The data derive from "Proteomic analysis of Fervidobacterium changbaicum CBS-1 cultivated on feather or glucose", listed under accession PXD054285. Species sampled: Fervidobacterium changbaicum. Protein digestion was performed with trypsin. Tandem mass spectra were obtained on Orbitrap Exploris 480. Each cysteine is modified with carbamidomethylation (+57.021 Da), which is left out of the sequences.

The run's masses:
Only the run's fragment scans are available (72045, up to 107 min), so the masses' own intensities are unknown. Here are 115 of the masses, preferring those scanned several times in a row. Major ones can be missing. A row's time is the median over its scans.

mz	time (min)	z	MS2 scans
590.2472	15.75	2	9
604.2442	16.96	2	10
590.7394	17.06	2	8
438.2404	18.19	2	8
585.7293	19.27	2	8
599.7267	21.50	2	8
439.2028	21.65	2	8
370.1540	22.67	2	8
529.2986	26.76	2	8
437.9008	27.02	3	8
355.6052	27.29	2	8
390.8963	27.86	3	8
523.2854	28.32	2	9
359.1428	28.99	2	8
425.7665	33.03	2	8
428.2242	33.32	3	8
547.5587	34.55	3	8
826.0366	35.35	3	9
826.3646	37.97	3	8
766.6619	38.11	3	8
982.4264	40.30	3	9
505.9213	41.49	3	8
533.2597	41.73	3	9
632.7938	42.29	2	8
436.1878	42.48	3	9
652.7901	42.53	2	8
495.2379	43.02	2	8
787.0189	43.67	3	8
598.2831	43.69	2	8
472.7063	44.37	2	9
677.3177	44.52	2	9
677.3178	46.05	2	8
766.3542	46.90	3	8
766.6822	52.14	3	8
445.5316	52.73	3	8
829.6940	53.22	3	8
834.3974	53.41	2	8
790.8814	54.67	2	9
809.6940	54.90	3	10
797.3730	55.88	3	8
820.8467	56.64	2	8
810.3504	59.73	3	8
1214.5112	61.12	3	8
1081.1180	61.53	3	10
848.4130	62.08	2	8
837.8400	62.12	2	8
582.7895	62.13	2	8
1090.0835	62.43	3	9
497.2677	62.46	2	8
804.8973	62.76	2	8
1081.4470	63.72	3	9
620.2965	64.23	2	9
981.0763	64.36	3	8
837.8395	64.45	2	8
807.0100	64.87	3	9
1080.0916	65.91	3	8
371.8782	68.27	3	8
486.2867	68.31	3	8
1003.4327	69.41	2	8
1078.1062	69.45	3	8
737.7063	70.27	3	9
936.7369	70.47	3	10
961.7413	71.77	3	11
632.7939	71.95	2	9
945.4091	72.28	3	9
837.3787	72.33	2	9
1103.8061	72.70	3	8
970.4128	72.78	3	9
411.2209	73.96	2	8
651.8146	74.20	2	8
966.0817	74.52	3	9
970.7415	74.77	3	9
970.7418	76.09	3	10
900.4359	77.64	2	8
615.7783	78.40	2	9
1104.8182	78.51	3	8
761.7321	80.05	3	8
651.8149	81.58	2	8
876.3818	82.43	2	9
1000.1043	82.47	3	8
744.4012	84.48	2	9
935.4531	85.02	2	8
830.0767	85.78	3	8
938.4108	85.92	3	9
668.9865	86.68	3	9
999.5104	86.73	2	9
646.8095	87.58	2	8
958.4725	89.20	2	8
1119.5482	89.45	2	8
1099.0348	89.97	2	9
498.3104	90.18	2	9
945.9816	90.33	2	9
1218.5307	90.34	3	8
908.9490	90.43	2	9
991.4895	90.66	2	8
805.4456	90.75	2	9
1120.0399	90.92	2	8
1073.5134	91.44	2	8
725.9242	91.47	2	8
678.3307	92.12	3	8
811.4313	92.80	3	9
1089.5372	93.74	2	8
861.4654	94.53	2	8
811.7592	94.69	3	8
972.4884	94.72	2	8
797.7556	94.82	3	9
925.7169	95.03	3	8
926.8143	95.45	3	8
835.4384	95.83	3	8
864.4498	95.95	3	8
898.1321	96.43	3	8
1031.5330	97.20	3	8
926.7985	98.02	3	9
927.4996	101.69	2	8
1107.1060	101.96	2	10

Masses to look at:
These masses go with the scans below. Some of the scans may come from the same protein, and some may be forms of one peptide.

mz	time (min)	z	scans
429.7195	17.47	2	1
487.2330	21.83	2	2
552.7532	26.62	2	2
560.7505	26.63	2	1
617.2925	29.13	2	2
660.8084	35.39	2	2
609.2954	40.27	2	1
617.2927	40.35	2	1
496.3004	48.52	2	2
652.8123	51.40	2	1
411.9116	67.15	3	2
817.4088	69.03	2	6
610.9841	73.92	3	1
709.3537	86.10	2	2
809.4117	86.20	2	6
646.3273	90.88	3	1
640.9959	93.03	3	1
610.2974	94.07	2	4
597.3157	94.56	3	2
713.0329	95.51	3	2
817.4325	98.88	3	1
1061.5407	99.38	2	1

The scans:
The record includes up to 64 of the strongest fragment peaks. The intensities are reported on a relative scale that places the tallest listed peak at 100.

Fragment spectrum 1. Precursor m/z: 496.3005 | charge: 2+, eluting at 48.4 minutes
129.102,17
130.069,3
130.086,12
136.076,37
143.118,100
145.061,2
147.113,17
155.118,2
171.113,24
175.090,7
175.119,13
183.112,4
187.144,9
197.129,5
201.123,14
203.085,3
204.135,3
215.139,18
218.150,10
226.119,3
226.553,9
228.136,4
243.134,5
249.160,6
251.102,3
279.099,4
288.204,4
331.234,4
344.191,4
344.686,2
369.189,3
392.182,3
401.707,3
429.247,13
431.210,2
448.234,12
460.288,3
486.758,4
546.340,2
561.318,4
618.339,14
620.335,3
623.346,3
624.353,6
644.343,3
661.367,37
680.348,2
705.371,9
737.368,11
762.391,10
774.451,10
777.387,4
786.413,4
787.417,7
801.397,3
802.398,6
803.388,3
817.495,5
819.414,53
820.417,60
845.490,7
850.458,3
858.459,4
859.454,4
Best hit: RYLLDIAK, 75%; other, 25%
Fragment assignments:
| m/z | ion |
|---|---|
| 661.367 | b5+ |
| 136.076 | imm(Y) |
| 129.102 | y1-H2O+ |
| 147.113 | y1+ |
| 201.123 | y2-NH3+ |
| 130.086 | y1-NH3+ |
| 218.150 | y2+ |
| 774.451 | b6+ |
| 845.490 | b7+ |
| 817.495 | a7+ |
| 331.234 | y3+ |
| 644.343 | b5-NH3+ |
| 546.340 | b4+ |

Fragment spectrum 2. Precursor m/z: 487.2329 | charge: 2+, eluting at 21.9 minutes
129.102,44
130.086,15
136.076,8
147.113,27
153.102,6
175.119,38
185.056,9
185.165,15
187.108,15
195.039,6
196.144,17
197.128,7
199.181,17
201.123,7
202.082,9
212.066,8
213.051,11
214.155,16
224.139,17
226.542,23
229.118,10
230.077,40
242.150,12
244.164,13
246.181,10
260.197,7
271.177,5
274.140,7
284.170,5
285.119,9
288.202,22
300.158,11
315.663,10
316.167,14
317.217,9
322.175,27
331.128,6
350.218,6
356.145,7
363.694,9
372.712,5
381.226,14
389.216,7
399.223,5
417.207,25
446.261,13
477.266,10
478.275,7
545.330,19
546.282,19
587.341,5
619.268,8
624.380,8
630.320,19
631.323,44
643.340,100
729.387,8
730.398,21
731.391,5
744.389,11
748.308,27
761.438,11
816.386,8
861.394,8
Best hit: DNTPEEIR, 98%
Fragment assignments:
| m/z | ion |
|---|---|
| 643.340 | y5+ |
| 230.077 | b2+ |
| 175.119 | y1+ |
| 322.175 | y5++ |
| 288.202 | y2+ |
| 546.282 | y4+ |
| 213.051 | b2-NH3+ |
| 744.389 | y6+ |
| 202.082 | a2+ |
| 363.694 | y6-H2O++ |
| 212.066 | b2-H2O+ |
| 356.145 | int. PEE |
| 331.128 | b3+ |
| 271.177 | y2-NH3+ |

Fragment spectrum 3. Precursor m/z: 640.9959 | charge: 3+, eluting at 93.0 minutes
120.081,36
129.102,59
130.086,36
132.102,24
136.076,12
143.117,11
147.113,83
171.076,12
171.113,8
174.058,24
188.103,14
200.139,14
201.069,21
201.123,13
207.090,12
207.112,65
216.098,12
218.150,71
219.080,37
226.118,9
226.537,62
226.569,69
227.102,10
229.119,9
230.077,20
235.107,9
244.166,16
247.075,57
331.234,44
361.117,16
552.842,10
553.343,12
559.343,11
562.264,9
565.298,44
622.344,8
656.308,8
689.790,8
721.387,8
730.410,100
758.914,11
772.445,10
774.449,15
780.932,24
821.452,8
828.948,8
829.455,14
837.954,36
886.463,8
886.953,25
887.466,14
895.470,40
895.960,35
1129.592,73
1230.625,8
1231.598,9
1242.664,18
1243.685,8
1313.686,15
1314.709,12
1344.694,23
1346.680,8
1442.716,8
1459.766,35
Best hit: MDNTPEEIRYLLDIAK, 99%
Fragment assignments:
| m/z | ion |
|---|---|
| 730.410 | y12++ |
| 147.113 | y1+ |
| 218.150 | y2+ |
| 129.102 | y1-H2O+ |
| 247.075 | b2+ |
| 331.234 | y3+ |
| 895.470 | y15++ |
| 219.080 | a2+ |
| 130.086 | y1-NH3+ |
| 837.954 | y14++ |
| 886.953 | y15-NH3++ |
| 780.932 | y13++ |
| 230.077 | int. DN |
| 361.117 | b3+ |
| 829.455 | y14-H2O++ isotope |
| 200.139 | y2-H2O+ |
| 188.103 | int. NT-CO |
| 201.123 | y2-NH3+ |
| 136.076 | imm(Y) |
| 216.098 | int. NT |
| 553.343 | y9++ isotope |
| 559.343 | y5+ |
| 227.102 | int. PE |
| 552.842 | y9++ |
| 229.119 | int. LD |
| 886.463 | y15-H2O++ |
| 828.948 | y14-H2O++ |

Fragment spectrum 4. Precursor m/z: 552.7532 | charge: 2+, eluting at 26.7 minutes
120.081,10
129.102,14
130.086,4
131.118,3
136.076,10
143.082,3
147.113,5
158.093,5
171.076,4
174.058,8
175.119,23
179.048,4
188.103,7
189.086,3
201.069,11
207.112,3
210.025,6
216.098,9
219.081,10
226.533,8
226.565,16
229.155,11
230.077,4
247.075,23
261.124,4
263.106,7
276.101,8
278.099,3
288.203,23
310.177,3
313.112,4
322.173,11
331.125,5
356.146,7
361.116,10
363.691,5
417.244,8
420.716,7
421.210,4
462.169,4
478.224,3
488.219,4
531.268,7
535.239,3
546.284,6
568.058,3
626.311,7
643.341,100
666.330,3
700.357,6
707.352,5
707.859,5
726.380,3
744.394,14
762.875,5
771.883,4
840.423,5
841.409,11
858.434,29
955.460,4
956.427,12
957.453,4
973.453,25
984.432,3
Compared with scan 2, this peptide measures about 131.04 Da heavier. Shared peaks include scan 2's y1+, y2+, y4+, y5+, y5++ and y6+. Moved by the same mass: scan 2's b2+ to 361.116 (b3+ here), b3+ to 462.169 (b4+ here).
Best hit: MDNTPEEIR, 99%
Fragment assignments:
| m/z | ion |
|---|---|
| 643.341 | y5+ |
| 858.434 | y7+ |
| 973.453 | y8+ |
| 247.075 | b2+ |
| 175.119 | y1+ |
| 288.203 | y2+ |
| 744.394 | y6+ |
| 956.427 | y8-NH3+ |
| 841.409 | y7-NH3+ |
| 322.173 | y5++ |
| 219.081 | a2+ |
| 361.116 | b3+ |
| 216.098 | int. NT |
| 417.244 | y3+ |
| 188.103 | int. NT-CO |
| 626.311 | y5-NH3+ |
| 356.146 | int. PEE |
| 420.716 | y7-H2O++ |
| 546.284 | y4+ |
| 363.691 | y6-H2O++ |
| 840.423 | y7-H2O+ |
| 331.125 | int. DNT |
| 158.093 | y1-NH3+ |
| 421.210 | y7-NH3++ |
| 462.169 | b4+ |
| 230.077 | int. DN |
| 955.460 | y8-H2O+ |
| 313.112 | int. DNT-H2O |
| 478.224 | y8-H2O++ |
| 726.380 | y6-H2O+ |

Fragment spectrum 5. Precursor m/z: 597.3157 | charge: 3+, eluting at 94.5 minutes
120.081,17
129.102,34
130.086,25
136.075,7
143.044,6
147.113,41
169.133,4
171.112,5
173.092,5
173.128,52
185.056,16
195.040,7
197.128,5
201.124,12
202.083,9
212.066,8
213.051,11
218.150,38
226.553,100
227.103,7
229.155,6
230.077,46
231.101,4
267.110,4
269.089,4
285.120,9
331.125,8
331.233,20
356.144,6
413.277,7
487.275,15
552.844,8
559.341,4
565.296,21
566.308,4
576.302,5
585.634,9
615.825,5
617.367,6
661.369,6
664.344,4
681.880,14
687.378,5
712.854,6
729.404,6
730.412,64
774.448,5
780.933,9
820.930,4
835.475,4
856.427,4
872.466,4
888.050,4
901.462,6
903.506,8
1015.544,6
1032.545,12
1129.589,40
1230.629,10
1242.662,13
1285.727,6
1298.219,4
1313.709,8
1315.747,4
Compared with scan 3, this peptide measures about 131.04 Da lighter. Recurring here: scan 3's y1+, y2+, y3+, y5+, y9++, y12++ and y13++. Shifted by that mass: scan 3's b3+ to 230.077 (b2+ here).
Best hit: DNTPEEIRYLLDIAK, 99%
Fragment assignments:
| m/z | ion |
|---|---|
| 730.412 | y12++ |
| 230.077 | b2+ |
| 147.113 | y1+ |
| 218.150 | y2+ |
| 129.102 | y1-H2O+ |
| 130.086 | y1-NH3+ |
| 331.233 | y3+ |
| 487.275 | y12+++ |
| 681.880 | y11++ |
| 201.124 | y2-NH3+ |
| 213.051 | b2-NH3+ |
| 780.933 | y13++ |
| 202.083 | a2+ |
| 552.844 | y9++ |
| 331.125 | b3+ |
| 212.066 | b2-H2O+ |
| 136.075 | imm(Y) |
| 356.144 | int. PEE |
| 617.367 | y10++ |
| 559.341 | y5+ |

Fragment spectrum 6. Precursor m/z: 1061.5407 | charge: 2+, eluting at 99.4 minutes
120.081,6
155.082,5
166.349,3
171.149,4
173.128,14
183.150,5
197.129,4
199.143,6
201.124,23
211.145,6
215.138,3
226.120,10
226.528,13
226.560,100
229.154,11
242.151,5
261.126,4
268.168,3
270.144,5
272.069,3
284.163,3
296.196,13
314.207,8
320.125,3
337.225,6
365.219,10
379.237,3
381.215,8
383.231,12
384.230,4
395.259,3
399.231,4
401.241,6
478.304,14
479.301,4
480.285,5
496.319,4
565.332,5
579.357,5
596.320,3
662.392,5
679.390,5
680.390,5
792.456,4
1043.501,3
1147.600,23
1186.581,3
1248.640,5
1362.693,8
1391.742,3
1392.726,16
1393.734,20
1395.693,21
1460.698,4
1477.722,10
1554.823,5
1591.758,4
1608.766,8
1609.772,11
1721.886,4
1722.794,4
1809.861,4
Best hit: SILSLMDNTPEEIRYLLD, 99%
Fragment assignments:
| m/z | ion |
|---|---|
| 1147.600 | y9+ |
| 201.124 | b2+ |
| 173.128 | a2+ |
| 296.196 | b3-H2O+ |
| 383.231 | b4-H2O+ |
| 1609.772 | y13+ isotope |
| 1477.722 | y12+ |
| 314.207 | b3+ |
| 1362.693 | y11+ |
| 1608.766 | y13+ |
| 401.241 | b4+ |
| 1248.640 | y10+ |
| 679.390 | y5+ |
| 1460.698 | y12-NH3+ |
| 1591.758 | y13-NH3+ |
| 792.456 | y6+ |
| 496.319 | b5-H2O+ |

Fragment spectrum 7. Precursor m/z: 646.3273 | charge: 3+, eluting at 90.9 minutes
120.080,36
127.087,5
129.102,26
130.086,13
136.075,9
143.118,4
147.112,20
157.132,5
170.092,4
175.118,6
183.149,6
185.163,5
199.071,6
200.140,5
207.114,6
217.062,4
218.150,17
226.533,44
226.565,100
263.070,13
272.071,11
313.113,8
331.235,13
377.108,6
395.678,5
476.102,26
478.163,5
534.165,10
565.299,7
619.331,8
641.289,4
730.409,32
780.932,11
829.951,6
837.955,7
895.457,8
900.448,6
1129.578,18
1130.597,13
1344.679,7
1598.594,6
Against scan 3, this peptide measures about 15.99 Da heavier. Recurring here: scan 3's y1+, y2+, y3+, y12++, y13++, y14++ and y15++. Shifted by that mass: scan 3's b2+ to 263.070, b3+ to 377.108.
Best hit: M[+15.9949]DNTPEEIRYLLDIAK, 90%
Fragment assignments:
| m/z | ion |
|---|---|
| 730.409 | y12++ |
| 129.102 | y1-H2O+ |
| 147.112 | y1+ |
| 218.150 | y2+ |
| 331.235 | y3+ |
| 263.070 | b2+ |
| 130.086 | y1-NH3+ |
| 780.932 | y13++ |
| 136.075 | imm(Y) |
| 313.113 | b3-CH4SO+ |
| 895.457 | y15++ |
| 837.955 | y14++ |
| 199.071 | b2-CH4SO+ |
| 377.108 | b3+ |
| 478.163 | b4+ |
| 200.140 | y2-H2O+ |

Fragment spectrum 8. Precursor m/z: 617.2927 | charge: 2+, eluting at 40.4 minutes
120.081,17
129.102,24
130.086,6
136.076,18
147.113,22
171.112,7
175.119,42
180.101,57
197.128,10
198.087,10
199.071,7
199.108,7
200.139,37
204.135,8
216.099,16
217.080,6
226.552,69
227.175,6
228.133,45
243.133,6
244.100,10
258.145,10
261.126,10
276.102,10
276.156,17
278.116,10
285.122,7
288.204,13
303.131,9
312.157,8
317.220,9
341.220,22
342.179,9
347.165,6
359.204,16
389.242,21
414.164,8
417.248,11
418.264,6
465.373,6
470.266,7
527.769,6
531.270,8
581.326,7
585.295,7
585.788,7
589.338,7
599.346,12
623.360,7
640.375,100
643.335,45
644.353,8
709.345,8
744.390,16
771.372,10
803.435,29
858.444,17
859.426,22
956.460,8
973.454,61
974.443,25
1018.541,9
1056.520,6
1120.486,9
Against scan 4, the neutral mass is about 129.08 Da heavier. Recurring here: that scan's y1+, y2+, y3+, y5+, y6+, y7+ and y8+.
Best hit: LM[+15.9949]DNTPEEIR, 99%
Fragment assignments:
| m/z | ion |
|---|---|
| 973.454 | y8+ |
| 643.335 | y5+ |
| 175.119 | y1+ |
| 858.444 | y7+ |
| 744.390 | y6+ |
| 288.204 | y2+ |
| 417.248 | y3+ |
| 197.128 | b2-CH4SO+ |
| 261.126 | b2+ |
| 1120.486 | y9+ |
| 312.157 | b3-CH4SO+ |
| 585.295 | prec-CH4SO++ |

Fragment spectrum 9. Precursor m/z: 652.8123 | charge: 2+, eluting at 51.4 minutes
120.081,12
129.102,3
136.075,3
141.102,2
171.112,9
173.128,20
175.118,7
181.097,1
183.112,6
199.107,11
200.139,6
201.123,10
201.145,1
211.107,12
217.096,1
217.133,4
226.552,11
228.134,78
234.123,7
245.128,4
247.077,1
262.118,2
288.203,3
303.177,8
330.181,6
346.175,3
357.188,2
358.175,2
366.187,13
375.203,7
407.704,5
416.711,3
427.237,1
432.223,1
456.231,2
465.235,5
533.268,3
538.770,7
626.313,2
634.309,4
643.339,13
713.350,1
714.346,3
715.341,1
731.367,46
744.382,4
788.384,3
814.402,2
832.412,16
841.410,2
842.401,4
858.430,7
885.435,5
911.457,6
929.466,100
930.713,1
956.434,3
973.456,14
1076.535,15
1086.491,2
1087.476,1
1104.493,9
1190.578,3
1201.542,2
Against scan 4, this peptide measures about 200.12 Da heavier. Recurring here: scan 4's y1+, y2+, y5+, y6+, y7+ and y8+.
Best hit: SLMDNTPEEIR, 99%
Fragment assignments:
| m/z | ion |
|---|---|
| 173.128 | a2+ |
| 973.456 | y8+ |
| 643.339 | y5+ |
| 201.123 | b2+ |
| 1104.493 | y9+ |
| 175.118 | y1+ |
| 858.430 | y7+ |
| 183.112 | b2-H2O+ |
| 744.382 | y6+ |
| 288.203 | y2+ |
| 956.434 | y8-NH3+ |
| 1086.491 | y9-H2O+ |
| 841.410 | y7-NH3+ |
| 626.313 | y5-NH3+ |
| 1087.476 | y9-NH3+ |

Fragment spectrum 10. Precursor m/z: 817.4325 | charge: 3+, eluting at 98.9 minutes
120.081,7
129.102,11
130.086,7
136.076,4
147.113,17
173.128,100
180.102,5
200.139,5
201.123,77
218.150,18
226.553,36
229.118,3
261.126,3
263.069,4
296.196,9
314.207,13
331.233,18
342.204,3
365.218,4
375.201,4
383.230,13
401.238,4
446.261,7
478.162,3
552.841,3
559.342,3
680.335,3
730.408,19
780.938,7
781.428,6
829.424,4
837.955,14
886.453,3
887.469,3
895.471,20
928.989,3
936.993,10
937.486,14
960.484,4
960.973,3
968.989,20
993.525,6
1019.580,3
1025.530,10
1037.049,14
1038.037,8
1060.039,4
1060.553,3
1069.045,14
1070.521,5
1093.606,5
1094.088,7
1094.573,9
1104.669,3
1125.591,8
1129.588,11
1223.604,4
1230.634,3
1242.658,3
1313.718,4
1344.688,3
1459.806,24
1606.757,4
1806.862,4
Compared with scan 7, this peptide measures about 513.32 Da heavier. Shared peaks include that scan's y1+, y2+, y3+, y12++, y13++, y14++ and y15++.
Best hit: SILSLM[+15.9949]DNTPEEIRYLLDIAK, 99%
Fragment assignments:
| m/z | ion |
|---|---|
| 173.128 | a2+ |
| 201.123 | b2+ |
| 1459.806 | y12+ |
| 895.471 | y15++ |
| 968.989 | y16++ |
| 730.408 | y12++ |
| 218.150 | y2+ |
| 331.233 | y3+ |
| 147.113 | y1+ |
| 937.486 | y16-CH4SO++ isotope |
| 1069.045 | y18++ |
| 1037.049 | y18-CH4SO++ |
| 837.955 | y14++ |
| 314.207 | b3+ |
| 383.230 | b4-H2O+ |
| 129.102 | y1-H2O+ |
| 936.993 | y16-CH4SO++ |
| 1025.530 | y17++ |
| 296.196 | b3-H2O+ |
| 1125.591 | y19++ |
| 446.261 | y4+ |
| 780.938 | y13++ |
| 130.086 | y1-NH3+ |
| 993.525 | y17-CH4SO++ |
| 1070.521 | b10-H2O+ |
| 200.139 | y2-H2O+ |
| 960.484 | y16-NH3++ |
| 263.069 | int. M[+15.9949]D |
| 1060.039 | y18-H2O++ |
| 136.076 | imm(Y) |
| 401.238 | b4+ |
| 1104.669 | y9+ |
| 478.162 | int. M[+15.9949]DNT |
| 559.342 | y5+ |
| 229.118 | int. LD |
| 552.841 | y9++ |
| 342.204 | int. LLD |
| 261.126 | int. LM[+15.9949] |

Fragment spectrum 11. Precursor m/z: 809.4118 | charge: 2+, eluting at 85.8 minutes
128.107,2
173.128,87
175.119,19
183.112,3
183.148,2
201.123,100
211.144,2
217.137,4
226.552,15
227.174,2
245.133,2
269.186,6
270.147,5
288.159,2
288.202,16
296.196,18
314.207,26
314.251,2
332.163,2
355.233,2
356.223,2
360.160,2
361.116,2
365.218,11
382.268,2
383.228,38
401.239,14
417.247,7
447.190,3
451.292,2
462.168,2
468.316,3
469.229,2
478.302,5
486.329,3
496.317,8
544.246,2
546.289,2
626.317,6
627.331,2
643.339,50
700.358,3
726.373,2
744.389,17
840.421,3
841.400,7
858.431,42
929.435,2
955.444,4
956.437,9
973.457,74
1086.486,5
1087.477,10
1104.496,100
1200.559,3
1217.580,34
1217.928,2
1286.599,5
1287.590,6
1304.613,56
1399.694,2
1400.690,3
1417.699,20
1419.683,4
Compared with scan 9, the neutral mass is about 313.20 Da heavier. Shared peaks include that scan's b2+, y1+, y2+, y5+, y6+, y7+, y8+ and y9+.
Best hit: SILSLMDNTPEEIR, 99%
Fragment assignments:
| m/z | ion |
|---|---|
| 1104.496 | y9+ |
| 201.123 | b2+ |
| 173.128 | a2+ |
| 973.457 | y8+ |
| 1304.613 | y11+ |
| 643.339 | y5+ |
| 858.431 | y7+ |
| 383.228 | b4-H2O+ |
| 1217.580 | y10+ |
| 314.207 | b3+ |
| 1417.699 | y12+ |
| 175.119 | y1+ |
| 296.196 | b3-H2O+ |
| 744.389 | y6+ |
| 288.202 | y2+ |
| 401.239 | b4+ |
| 1087.477 | y9-NH3+ |
| 956.437 | y8-NH3+ |
| 496.317 | b5-H2O+ |
| 417.247 | y3+ |
| 841.400 | y7-NH3+ |
| 626.317 | y5-NH3+ |
| 1287.590 | y11-NH3+ |
| 1086.486 | y9-H2O+ |
| 1286.599 | y11-H2O+ |
| 955.444 | y8-H2O+ |
| 217.137 | int. LM-CO |
| 183.112 | b2-H2O+ |
| 1200.559 | y10-NH3+ |
| 840.421 | y7-H2O+ |
| 447.190 | int. SLMD |
| 546.289 | y4+ |
| 462.168 | int. MDNT |
| 726.373 | y6-H2O+ |
| 360.160 | int. LMD |
| 1399.694 | y12-H2O+ |
| 332.163 | int. SLM |
| 361.116 | int. MDN |
| 469.229 | int. PEEI |
| 227.174 | int. IL |
| 245.133 | int. LM |

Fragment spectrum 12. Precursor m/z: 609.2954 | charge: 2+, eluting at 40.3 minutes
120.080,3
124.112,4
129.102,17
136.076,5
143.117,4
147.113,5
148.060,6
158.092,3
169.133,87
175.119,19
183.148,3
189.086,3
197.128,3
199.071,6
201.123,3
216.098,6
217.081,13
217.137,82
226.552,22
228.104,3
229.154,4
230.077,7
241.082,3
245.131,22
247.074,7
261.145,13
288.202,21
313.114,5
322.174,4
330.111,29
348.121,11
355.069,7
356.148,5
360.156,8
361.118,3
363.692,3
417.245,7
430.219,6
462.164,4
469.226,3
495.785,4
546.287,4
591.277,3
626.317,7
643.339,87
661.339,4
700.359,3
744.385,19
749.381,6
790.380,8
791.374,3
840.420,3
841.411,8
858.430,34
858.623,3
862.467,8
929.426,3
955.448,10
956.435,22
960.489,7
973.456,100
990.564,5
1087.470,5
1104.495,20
Relative to scan 8, this peptide measures about 15.99 Da lighter. The peaks in common include that scan's y1+, y2+, y3+, y5+, y6+, y7+ and y8+. Shifted by that mass: scan 8's b2+ to 245.131, y9+ to 1104.495.
Best hit: LMDNTPEEIR, 99%
Fragment assignments:
| m/z | ion |
|---|---|
| 973.456 | y8+ |
| 643.339 | y5+ |
| 217.137 | a2+ |
| 858.430 | y7+ |
| 956.435 | y8-NH3+ |
| 245.131 | b2+ |
| 288.202 | y2+ |
| 1104.495 | y9+ |
| 175.119 | y1+ |
| 744.385 | y6+ |
| 955.448 | y8-H2O+ |
| 360.156 | b3+ |
| 247.074 | int. MD |
| 626.317 | y5-NH3+ |
| 417.245 | y3+ |
| 230.077 | int. DN |
| 216.098 | int. NT |
| 1087.470 | y9-NH3+ |
| 546.287 | y4+ |
| 462.164 | int. MDNT |
| 322.174 | y5++ |
| 361.118 | int. MDN |
| 840.420 | y7-H2O+ |
| 158.092 | y1-NH3+ |
| 363.692 | y6-H2O++ |
| 469.226 | int. PEEI |

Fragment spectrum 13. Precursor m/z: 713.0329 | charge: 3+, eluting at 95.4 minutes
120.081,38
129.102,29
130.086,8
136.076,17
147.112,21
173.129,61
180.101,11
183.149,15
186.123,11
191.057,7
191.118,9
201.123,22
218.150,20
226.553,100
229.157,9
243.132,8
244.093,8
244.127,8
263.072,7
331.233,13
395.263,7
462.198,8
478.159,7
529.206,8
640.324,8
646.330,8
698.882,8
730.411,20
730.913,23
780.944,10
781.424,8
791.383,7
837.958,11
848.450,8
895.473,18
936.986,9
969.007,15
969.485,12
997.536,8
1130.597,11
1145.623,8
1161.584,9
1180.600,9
Compared with scan 7, the neutral mass is about 200.12 Da heavier. Shared peaks include that scan's y1+, y2+, y3+, y12++, y13++, y14++ and y15++.
Best hit: SLM[+15.9949]DNTPEEIRYLLDIAK, 90%
Fragment assignments:
| m/z | ion |
|---|---|
| 173.129 | a2+ |
| 129.102 | y1-H2O+ |
| 730.913 | y12++ isotope |
| 201.123 | b2+ |
| 147.112 | y1+ |
| 730.411 | y12++ |
| 218.150 | y2+ |
| 895.473 | y15++ |
| 136.076 | imm(Y) |
| 331.233 | y3+ |
| 837.958 | y14++ |
| 780.944 | y13++ |
| 130.086 | y1-NH3+ |
| 646.330 | y16+++ |
| 478.159 | int. M[+15.9949]DNT |

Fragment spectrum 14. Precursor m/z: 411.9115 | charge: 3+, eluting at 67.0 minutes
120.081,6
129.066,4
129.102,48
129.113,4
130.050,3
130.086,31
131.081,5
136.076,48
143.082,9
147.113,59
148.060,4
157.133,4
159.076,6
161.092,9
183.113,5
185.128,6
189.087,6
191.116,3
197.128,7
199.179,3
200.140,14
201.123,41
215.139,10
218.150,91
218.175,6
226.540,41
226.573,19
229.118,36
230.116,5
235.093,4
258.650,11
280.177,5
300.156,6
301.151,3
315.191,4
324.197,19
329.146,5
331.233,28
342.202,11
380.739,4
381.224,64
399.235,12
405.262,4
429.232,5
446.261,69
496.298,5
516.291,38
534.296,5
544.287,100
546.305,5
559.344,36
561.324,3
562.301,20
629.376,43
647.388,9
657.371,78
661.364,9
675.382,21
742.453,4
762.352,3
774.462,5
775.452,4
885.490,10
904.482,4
Relative to scan 5, the neutral mass is about 556.21 Da lighter. Shared peaks include scan 5's y1+, y2+, y3+ and y5+.
Best hit: EIRYLLDIAK, 99%
Fragment assignments:
| m/z | ion |
|---|---|
| 544.287 | b4-H2O+ |
| 218.150 | y2+ |
| 657.371 | b5-H2O+ |
| 446.261 | y4+ |
| 381.224 | b3-H2O+ |
| 147.113 | y1+ |
| 129.102 | y1-H2O+ |
| 136.076 | imm(Y) |
| 201.123 | y2-NH3+ |
| 229.118 | int. LD |
| 559.344 | y5+ |
| 130.086 | y1-NH3+ |
| 331.233 | y3+ |
| 675.382 | b5+ |
| 562.301 | b4+ |
| 200.140 | y2-H2O+ |
| 399.235 | b3+ |
| 342.202 | int. LLD |
| 215.139 | a2+ |
| 885.490 | b7-H2O+ |
| 647.388 | a5+ |
| 300.156 | int. DIA |
| 185.128 | int. IA |
| 429.232 | y4-NH3+ |
| 496.298 | y8++ |
| 280.177 | y5++ |
| 157.133 | int. IA-CO |
| 129.113 | imm(R) |
| 191.116 | b3-H2O++ |

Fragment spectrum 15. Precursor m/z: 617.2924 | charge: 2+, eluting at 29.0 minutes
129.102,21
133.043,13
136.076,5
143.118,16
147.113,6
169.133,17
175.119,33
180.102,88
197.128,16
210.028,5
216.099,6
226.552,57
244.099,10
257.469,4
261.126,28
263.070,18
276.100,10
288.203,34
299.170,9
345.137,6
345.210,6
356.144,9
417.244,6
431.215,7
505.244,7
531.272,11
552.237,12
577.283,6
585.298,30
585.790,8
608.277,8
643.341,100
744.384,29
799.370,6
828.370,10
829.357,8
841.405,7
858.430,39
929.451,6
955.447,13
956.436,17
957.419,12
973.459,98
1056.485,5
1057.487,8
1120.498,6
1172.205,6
The same precursor as scan 8, but 11 min earlier. The peaks in common include scan 8's y1+, y2+, y3+, y5+, y6+, y7+, y8+ and y9+.
Best hit: LM[+15.9949]DNTPEEIR, 99%
Fragment assignments:
| m/z | ion |
|---|---|
| 643.341 | y5+ |
| 973.459 | y8+ |
| 858.430 | y7+ |
| 288.203 | y2+ |
| 175.119 | y1+ |
| 744.384 | y6+ |
| 261.126 | b2+ |
| 263.070 | int. M[+15.9949]D |
| 956.436 | y8-NH3+ |
| 197.128 | b2-CH4SO+ |
| 955.447 | y8-H2O+ |
| 552.237 | y9-NH3++ |
| 356.144 | int. PEE |
| 841.405 | y7-NH3+ |
| 417.244 | y3+ |
| 1120.498 | y9+ |
| 216.099 | int. NT |

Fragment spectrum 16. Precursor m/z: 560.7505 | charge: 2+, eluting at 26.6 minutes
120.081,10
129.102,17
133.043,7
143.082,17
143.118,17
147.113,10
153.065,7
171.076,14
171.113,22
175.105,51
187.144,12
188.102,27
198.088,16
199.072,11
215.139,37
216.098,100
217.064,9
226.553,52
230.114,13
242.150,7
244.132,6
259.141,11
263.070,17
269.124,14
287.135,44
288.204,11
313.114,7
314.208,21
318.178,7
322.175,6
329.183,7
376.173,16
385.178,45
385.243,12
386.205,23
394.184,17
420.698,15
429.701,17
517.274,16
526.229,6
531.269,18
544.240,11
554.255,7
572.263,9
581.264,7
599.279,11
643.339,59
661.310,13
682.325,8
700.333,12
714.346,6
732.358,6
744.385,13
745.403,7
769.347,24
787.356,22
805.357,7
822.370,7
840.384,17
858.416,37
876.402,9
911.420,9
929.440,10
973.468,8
Against scan 4, this peptide measures about 15.99 Da heavier. Shared peaks include that scan's y2+, y5+, y5++, y6+, y7+ and y8+. Shifted by that mass: that scan's b2+ to 263.070.
Best hit: M[+15.9949]DNTPEEIR, 70%; other, 30%
Fragment assignments:
| m/z | ion |
|---|---|
| 643.339 | y5+ |
| 858.416 | y7+ |
| 263.070 | b2+ |
| 744.385 | y6+ |
| 199.072 | b2-CH4SO+ |
| 288.204 | y2+ |
| 973.468 | y8+ |
| 313.114 | b3-CH4SO+ |
| 322.175 | y5++ |

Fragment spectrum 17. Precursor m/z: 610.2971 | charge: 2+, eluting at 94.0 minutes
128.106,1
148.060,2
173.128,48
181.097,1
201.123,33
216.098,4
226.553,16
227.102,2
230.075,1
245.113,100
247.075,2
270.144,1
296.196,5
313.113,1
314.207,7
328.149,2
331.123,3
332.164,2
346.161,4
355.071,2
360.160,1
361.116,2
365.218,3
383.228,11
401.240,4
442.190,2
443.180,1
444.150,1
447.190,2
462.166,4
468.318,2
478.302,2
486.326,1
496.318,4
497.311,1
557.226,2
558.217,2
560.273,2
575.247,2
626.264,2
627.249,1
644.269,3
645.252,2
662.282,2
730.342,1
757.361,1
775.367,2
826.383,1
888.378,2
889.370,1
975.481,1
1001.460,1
Compared with scan 11, the neutral mass is about 398.23 Da lighter. Shared peaks include scan 11's b2+, b3+ and b4+. Shifted by that mass: scan 11's y4+ to 148.060 (y1+ here), y5+ to 245.113 (y2+ here), y6+ to 346.161 (y3+ here).
Best hit: SILSLMDNTPE, 99%
Fragment assignments:
| m/z | ion |
|---|---|
| 245.113 | y2+ |
| 173.128 | a2+ |
| 201.123 | b2+ |
| 383.228 | b4-H2O+ |
| 314.207 | b3+ |
| 296.196 | b3-H2O+ |
| 401.240 | b4+ |
| 496.318 | b5-H2O+ |
| 462.166 | int. MDNT |
| 346.161 | y3+ |
| 216.098 | int. NT |
| 331.123 | int. DNT |
| 361.116 | int. MDN |
| 442.190 | y4-H2O+ |
| 328.149 | y3-H2O+ |
| 227.102 | y2-H2O+ |
| 148.060 | y1+ |
| 447.190 | int. SLMD |
| 247.075 | int. MD |
| 888.378 | y8-H2O+ |
| 332.164 | int. SLM |
| 313.113 | int. DNT-H2O |
| 443.180 | y4-NH3+ |
| 230.075 | int. DN |
| 1001.460 | y9-H2O+ |
| 975.481 | b9+ |
| 360.160 | int. LMD |

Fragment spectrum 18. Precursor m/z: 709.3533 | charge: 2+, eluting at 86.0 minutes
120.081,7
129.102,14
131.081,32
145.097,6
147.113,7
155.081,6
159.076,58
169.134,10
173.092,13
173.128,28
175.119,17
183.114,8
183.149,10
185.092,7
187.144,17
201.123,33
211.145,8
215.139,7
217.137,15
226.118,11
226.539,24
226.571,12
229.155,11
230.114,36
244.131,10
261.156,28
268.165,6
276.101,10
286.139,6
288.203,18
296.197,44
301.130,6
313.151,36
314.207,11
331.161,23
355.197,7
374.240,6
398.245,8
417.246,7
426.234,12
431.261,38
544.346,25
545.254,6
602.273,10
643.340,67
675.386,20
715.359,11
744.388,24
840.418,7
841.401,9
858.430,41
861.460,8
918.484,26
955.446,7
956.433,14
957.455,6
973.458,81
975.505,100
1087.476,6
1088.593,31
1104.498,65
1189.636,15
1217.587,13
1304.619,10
Relative to scan 9, the neutral mass is about 113.08 Da heavier. The peaks in common include that scan's y1+, y2+, y5+, y6+, y7+, y8+ and y9+. Shifted by that mass: that scan's b2+ to 314.207 (b3+ here).
Best hit: LSLMDNTPEEIR, 99%
Fragment assignments:
| m/z | ion |
|---|---|
| 973.458 | y8+ |
| 643.340 | y5+ |
| 1104.498 | y9+ |
| 296.197 | b3-H2O+ |
| 858.430 | y7+ |
| 313.151 | int. NTP |
| 201.123 | b2+ |
| 173.128 | a2+ |
| 744.388 | y6+ |
| 288.203 | y2+ |
| 175.119 | y1+ |
| 956.433 | y8-NH3+ |
| 1217.587 | y10+ |
| 314.207 | b3+ |
| 1304.619 | y11+ |
| 841.401 | y7-NH3+ |
| 183.114 | b2-H2O+ |
| 840.418 | y7-H2O+ |
| 955.446 | y8-H2O+ |
| 417.246 | y3+ |
| 1087.476 | y9-NH3+ |

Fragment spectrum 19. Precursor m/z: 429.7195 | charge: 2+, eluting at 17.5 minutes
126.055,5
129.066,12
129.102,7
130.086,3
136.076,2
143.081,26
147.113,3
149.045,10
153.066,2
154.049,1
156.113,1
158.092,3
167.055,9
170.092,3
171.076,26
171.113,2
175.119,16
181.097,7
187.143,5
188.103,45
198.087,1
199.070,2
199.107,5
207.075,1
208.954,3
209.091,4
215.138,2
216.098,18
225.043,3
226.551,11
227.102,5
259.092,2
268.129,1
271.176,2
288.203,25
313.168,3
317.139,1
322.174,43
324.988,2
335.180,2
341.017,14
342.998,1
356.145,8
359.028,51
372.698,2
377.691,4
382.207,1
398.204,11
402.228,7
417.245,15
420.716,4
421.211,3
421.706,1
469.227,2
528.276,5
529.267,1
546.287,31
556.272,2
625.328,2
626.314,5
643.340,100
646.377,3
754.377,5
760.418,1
Relative to scan 2, the neutral mass is about 115.03 Da lighter. The peaks in common include that scan's y1+, y2+, y4+, y5+ and y5++. Shifted by that mass: scan 2's b3+ to 216.098 (b2+ here).
Best hit: NTPEEIR, 99%
Fragment assignments:
| m/z | ion |
|---|---|
| 643.340 | y5+ |
| 188.103 | a2+ |
| 322.174 | y5++ |
| 546.287 | y4+ |
| 288.203 | y2+ |
| 216.098 | b2+ |
| 175.119 | y1+ |
| 417.245 | y3+ |
| 356.145 | int. PEE |
| 181.097 | int. TP-H2O |
| 528.276 | y4-H2O+ |
| 227.102 | int. PE |
| 626.314 | y5-NH3+ |
| 199.107 | int. TP |
| 209.091 | int. PE-H2O |
| 420.716 | prec-H2O++ |
| 158.092 | y1-NH3+ |
| 313.168 | y5-H2O++ |
| 625.328 | y5-H2O+ |
| 469.227 | int. PEEI |
| 271.176 | y2-NH3+ |
| 259.092 | int. EE |
| 372.698 | y6++ |
| 171.113 | int. TP-CO |
| 199.070 | b2-NH3+ |
| 198.087 | b2-H2O+ |
| 529.267 | y4-NH3+ |

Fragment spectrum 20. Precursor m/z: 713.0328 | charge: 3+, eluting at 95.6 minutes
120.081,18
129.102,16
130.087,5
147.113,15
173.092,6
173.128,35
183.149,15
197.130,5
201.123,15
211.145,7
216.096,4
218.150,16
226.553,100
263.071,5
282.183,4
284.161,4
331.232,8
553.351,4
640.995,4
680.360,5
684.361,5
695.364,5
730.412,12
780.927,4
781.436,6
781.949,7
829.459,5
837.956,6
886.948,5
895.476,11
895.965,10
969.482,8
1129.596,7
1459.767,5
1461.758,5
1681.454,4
The same precursor as scan 13 and at about the same time. The peaks in common include that scan's b2+, y1+, y2+, y3+, y12++, y13++, y14++ and y15++.
Best hit: SLM[+15.9949]DNTPEEIRYLLDIAK, 90%
Fragment assignments:
| m/z | ion |
|---|---|
| 173.128 | a2+ |
| 218.150 | y2+ |
| 129.102 | y1-H2O+ |
| 147.113 | y1+ |
| 201.123 | b2+ |
| 730.412 | y12++ |
| 895.476 | y15++ |
| 331.232 | y3+ |
| 837.956 | y14++ |
| 781.436 | y13++ isotope |
| 886.948 | y15-NH3++ |
| 130.087 | y1-NH3+ |
| 780.927 | y13++ |
| 284.161 | b3-CH4SO+ |

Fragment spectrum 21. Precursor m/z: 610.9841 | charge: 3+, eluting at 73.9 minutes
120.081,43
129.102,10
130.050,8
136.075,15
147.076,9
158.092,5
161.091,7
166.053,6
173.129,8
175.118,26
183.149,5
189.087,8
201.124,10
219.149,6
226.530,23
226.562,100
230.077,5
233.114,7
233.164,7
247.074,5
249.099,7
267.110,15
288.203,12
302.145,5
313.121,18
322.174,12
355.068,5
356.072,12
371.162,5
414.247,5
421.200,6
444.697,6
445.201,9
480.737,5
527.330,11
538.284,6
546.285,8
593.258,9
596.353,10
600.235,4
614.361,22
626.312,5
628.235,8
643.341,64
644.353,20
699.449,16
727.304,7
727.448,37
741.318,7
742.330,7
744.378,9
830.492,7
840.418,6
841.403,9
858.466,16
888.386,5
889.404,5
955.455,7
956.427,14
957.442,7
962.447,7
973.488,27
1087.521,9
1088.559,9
Relative to scan 11, the neutral mass is about 213.12 Da heavier. Shared peaks include scan 11's y1+, y2+, y4+ and y5+. Shifted by that mass: that scan's b2+ to 414.247 (b4+ here), b3+ to 527.330 (b5+ here), b4+ to 614.361 (b6+ here).
Best hit: GRSILSLMDNTPEEIR, 99%
Fragment assignments:
| m/z | ion |
|---|---|
| 643.341 | y5+ |
| 727.448 | b7+ |
| 175.118 | y1+ |
| 614.361 | b6+ |
| 699.449 | a7+ |
| 956.427 | y8-NH3+ |
| 322.174 | y5++ |
| 288.203 | y2+ |
| 527.330 | b5+ |
| 596.353 | b6-H2O+ |
| 841.403 | y7-NH3+ |
| 546.285 | y4+ |
| 955.455 | y8-H2O+ |
| 840.418 | y7-H2O+ |
| 421.200 | y7-NH3++ |
| 158.092 | y1-NH3+ |
| 414.247 | b4+ |
| 626.312 | y5-NH3+ |

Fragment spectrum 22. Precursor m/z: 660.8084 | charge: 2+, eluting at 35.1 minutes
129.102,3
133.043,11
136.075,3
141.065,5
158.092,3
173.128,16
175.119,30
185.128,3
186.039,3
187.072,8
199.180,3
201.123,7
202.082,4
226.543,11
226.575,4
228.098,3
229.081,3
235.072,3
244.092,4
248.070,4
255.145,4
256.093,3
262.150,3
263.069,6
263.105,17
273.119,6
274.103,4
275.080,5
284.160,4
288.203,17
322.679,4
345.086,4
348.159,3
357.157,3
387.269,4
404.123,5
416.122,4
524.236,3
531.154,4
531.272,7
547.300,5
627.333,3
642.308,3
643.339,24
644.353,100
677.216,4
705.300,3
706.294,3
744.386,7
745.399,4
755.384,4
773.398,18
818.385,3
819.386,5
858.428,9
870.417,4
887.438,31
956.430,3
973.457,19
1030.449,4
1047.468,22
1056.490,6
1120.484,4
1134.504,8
Against scan 9, this peptide measures about 15.99 Da heavier. Recurring here: that scan's b2+, y1+, y2+, y5+, y6+, y7+ and y8+. Moved by the same mass: that scan's y9+ to 1120.484.
Best hit: SLM[+15.9949]DNTPEEIR, 99%
Fragment assignments:
| m/z | ion |
|---|---|
| 175.119 | y1+ |
| 643.339 | y5+ |
| 973.457 | y8+ |
| 288.203 | y2+ |
| 173.128 | a2+ |
| 858.428 | y7+ |
| 744.386 | y6+ |
| 201.123 | b2+ |
| 1056.490 | y9-CH4SO+ |
| 284.160 | b3-CH4SO+ |
| 1120.484 | y9+ |
| 158.092 | y1-NH3+ |
| 956.430 | y8-NH3+ |
| 348.159 | b3+ |

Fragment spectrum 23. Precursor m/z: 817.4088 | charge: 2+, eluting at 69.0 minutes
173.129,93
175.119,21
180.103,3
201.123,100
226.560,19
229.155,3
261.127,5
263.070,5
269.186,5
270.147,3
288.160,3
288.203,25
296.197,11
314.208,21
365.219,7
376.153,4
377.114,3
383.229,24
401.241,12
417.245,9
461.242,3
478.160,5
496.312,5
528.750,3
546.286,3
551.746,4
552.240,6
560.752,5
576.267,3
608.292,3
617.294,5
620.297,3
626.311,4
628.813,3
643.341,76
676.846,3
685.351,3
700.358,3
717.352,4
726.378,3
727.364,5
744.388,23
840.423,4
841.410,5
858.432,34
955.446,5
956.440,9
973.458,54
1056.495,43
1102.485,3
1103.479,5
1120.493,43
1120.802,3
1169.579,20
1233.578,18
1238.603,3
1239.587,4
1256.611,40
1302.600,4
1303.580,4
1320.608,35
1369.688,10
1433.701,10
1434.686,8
Against scan 11, the neutral mass is about 15.99 Da heavier. Shared peaks include that scan's y1+, y2+, y3+, y4+, y5+, y6+, y7+ and y8+. Shifted by that mass: scan 11's y9+ to 1120.493, y10+ to 1233.578, y11+ to 1320.608, y12+ to 1433.701.
Best hit: SILSLM[+15.9949]DNTPEEIR, 99%
Fragment assignments:
| m/z | ion |
|---|---|
| 201.123 | b2+ |
| 173.129 | a2+ |
| 643.341 | y5+ |
| 973.458 | y8+ |
| 1120.493 | y9+ |
| 1056.495 | y9-CH4SO+ |
| 1256.611 | y11-CH4SO+ |
| 1320.608 | y11+ |
| 858.432 | y7+ |
| 288.203 | y2+ |
| 383.229 | b4-H2O+ |
| 744.388 | y6+ |
| 175.119 | y1+ |
| 314.208 | b3+ |
| 1169.579 | y10-CH4SO+ |
| 1233.578 | y10+ |
| 401.241 | b4+ |
| 296.197 | b3-H2O+ |
| 1369.688 | y12-CH4SO+ |
| 1433.701 | y12+ |
| 956.440 | y8-NH3+ |
| 417.245 | y3+ |
| 552.240 | y9-NH3++ |
| 560.752 | y9++ |
| 263.070 | int. M[+15.9949]D |
| 841.410 | y7-NH3+ |
| 617.294 | y10++ |
| 727.364 | y6-NH3+ |
| 478.160 | int. M[+15.9949]DNT |
| 496.312 | b5-H2O+ |
| 261.127 | int. LM[+15.9949] |
| 955.446 | y8-H2O+ |
| 1302.600 | y11-H2O+ |
| 376.153 | int. LM[+15.9949]D |
| 551.746 | y9-H2O++ |
| 1303.580 | y11-NH3+ |
| 626.311 | y5-NH3+ |
| 717.352 | y12++ |
| 840.423 | y7-H2O+ |
| 685.351 | y12-CH4SO++ |
| 546.286 | y4+ |
| 461.242 | int. LSLM[+15.9949] |
| 528.750 | y9-CH4SO++ |
| 1102.485 | y9-H2O+ |
| 377.114 | int. M[+15.9949]DN |
| 726.378 | y6-H2O+ |
| 608.292 | y10-H2O++ |

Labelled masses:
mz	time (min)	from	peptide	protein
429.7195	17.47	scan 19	NTPEEIR	argF
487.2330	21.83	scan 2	DNTPEEIR	argF
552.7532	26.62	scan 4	MDNTPEEIR	argF
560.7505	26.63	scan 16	M[+15.9949]DNTPEEIR (uncertain)	argF, if the peptide is right
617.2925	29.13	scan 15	LM[+15.9949]DNTPEEIR	argF
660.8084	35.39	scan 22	SLM[+15.9949]DNTPEEIR	argF
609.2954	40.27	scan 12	LMDNTPEEIR	argF
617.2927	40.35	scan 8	LM[+15.9949]DNTPEEIR	argF
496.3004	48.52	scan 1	RYLLDIAK (uncertain)	argF, if the peptide is right
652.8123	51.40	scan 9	SLMDNTPEEIR	argF
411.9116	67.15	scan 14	EIRYLLDIAK	argF
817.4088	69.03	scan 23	SILSLM[+15.9949]DNTPEEIR	argF
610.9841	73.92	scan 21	GRSILSLMDNTPEEIR	argF
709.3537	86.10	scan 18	LSLMDNTPEEIR	argF
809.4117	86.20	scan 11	SILSLMDNTPEEIR	argF
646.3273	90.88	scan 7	M[+15.9949]DNTPEEIRYLLDIAK	argF
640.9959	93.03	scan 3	MDNTPEEIRYLLDIAK	argF
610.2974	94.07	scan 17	SILSLMDNTPE	argF
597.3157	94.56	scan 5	DNTPEEIRYLLDIAK	argF
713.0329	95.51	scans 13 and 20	SLM[+15.9949]DNTPEEIRYLLDIAK	argF
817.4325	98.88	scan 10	SILSLM[+15.9949]DNTPEEIRYLLDIAK	argF
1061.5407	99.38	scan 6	SILSLMDNTPEEIRYLLD	argF

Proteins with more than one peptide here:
- Scans 2, 3, 4, 5, 6, 7, 8, 9, 10, 11, 12, 13, 14, 15, 17, 18, 19, 20, 21, 22 and 23: 15 peptides of Ornithine carbamoyltransferase (argF, A0ABX5QQI8). These scans cover residues 7-29 of its 313 residues. Scans 1 and 16 may belong here too.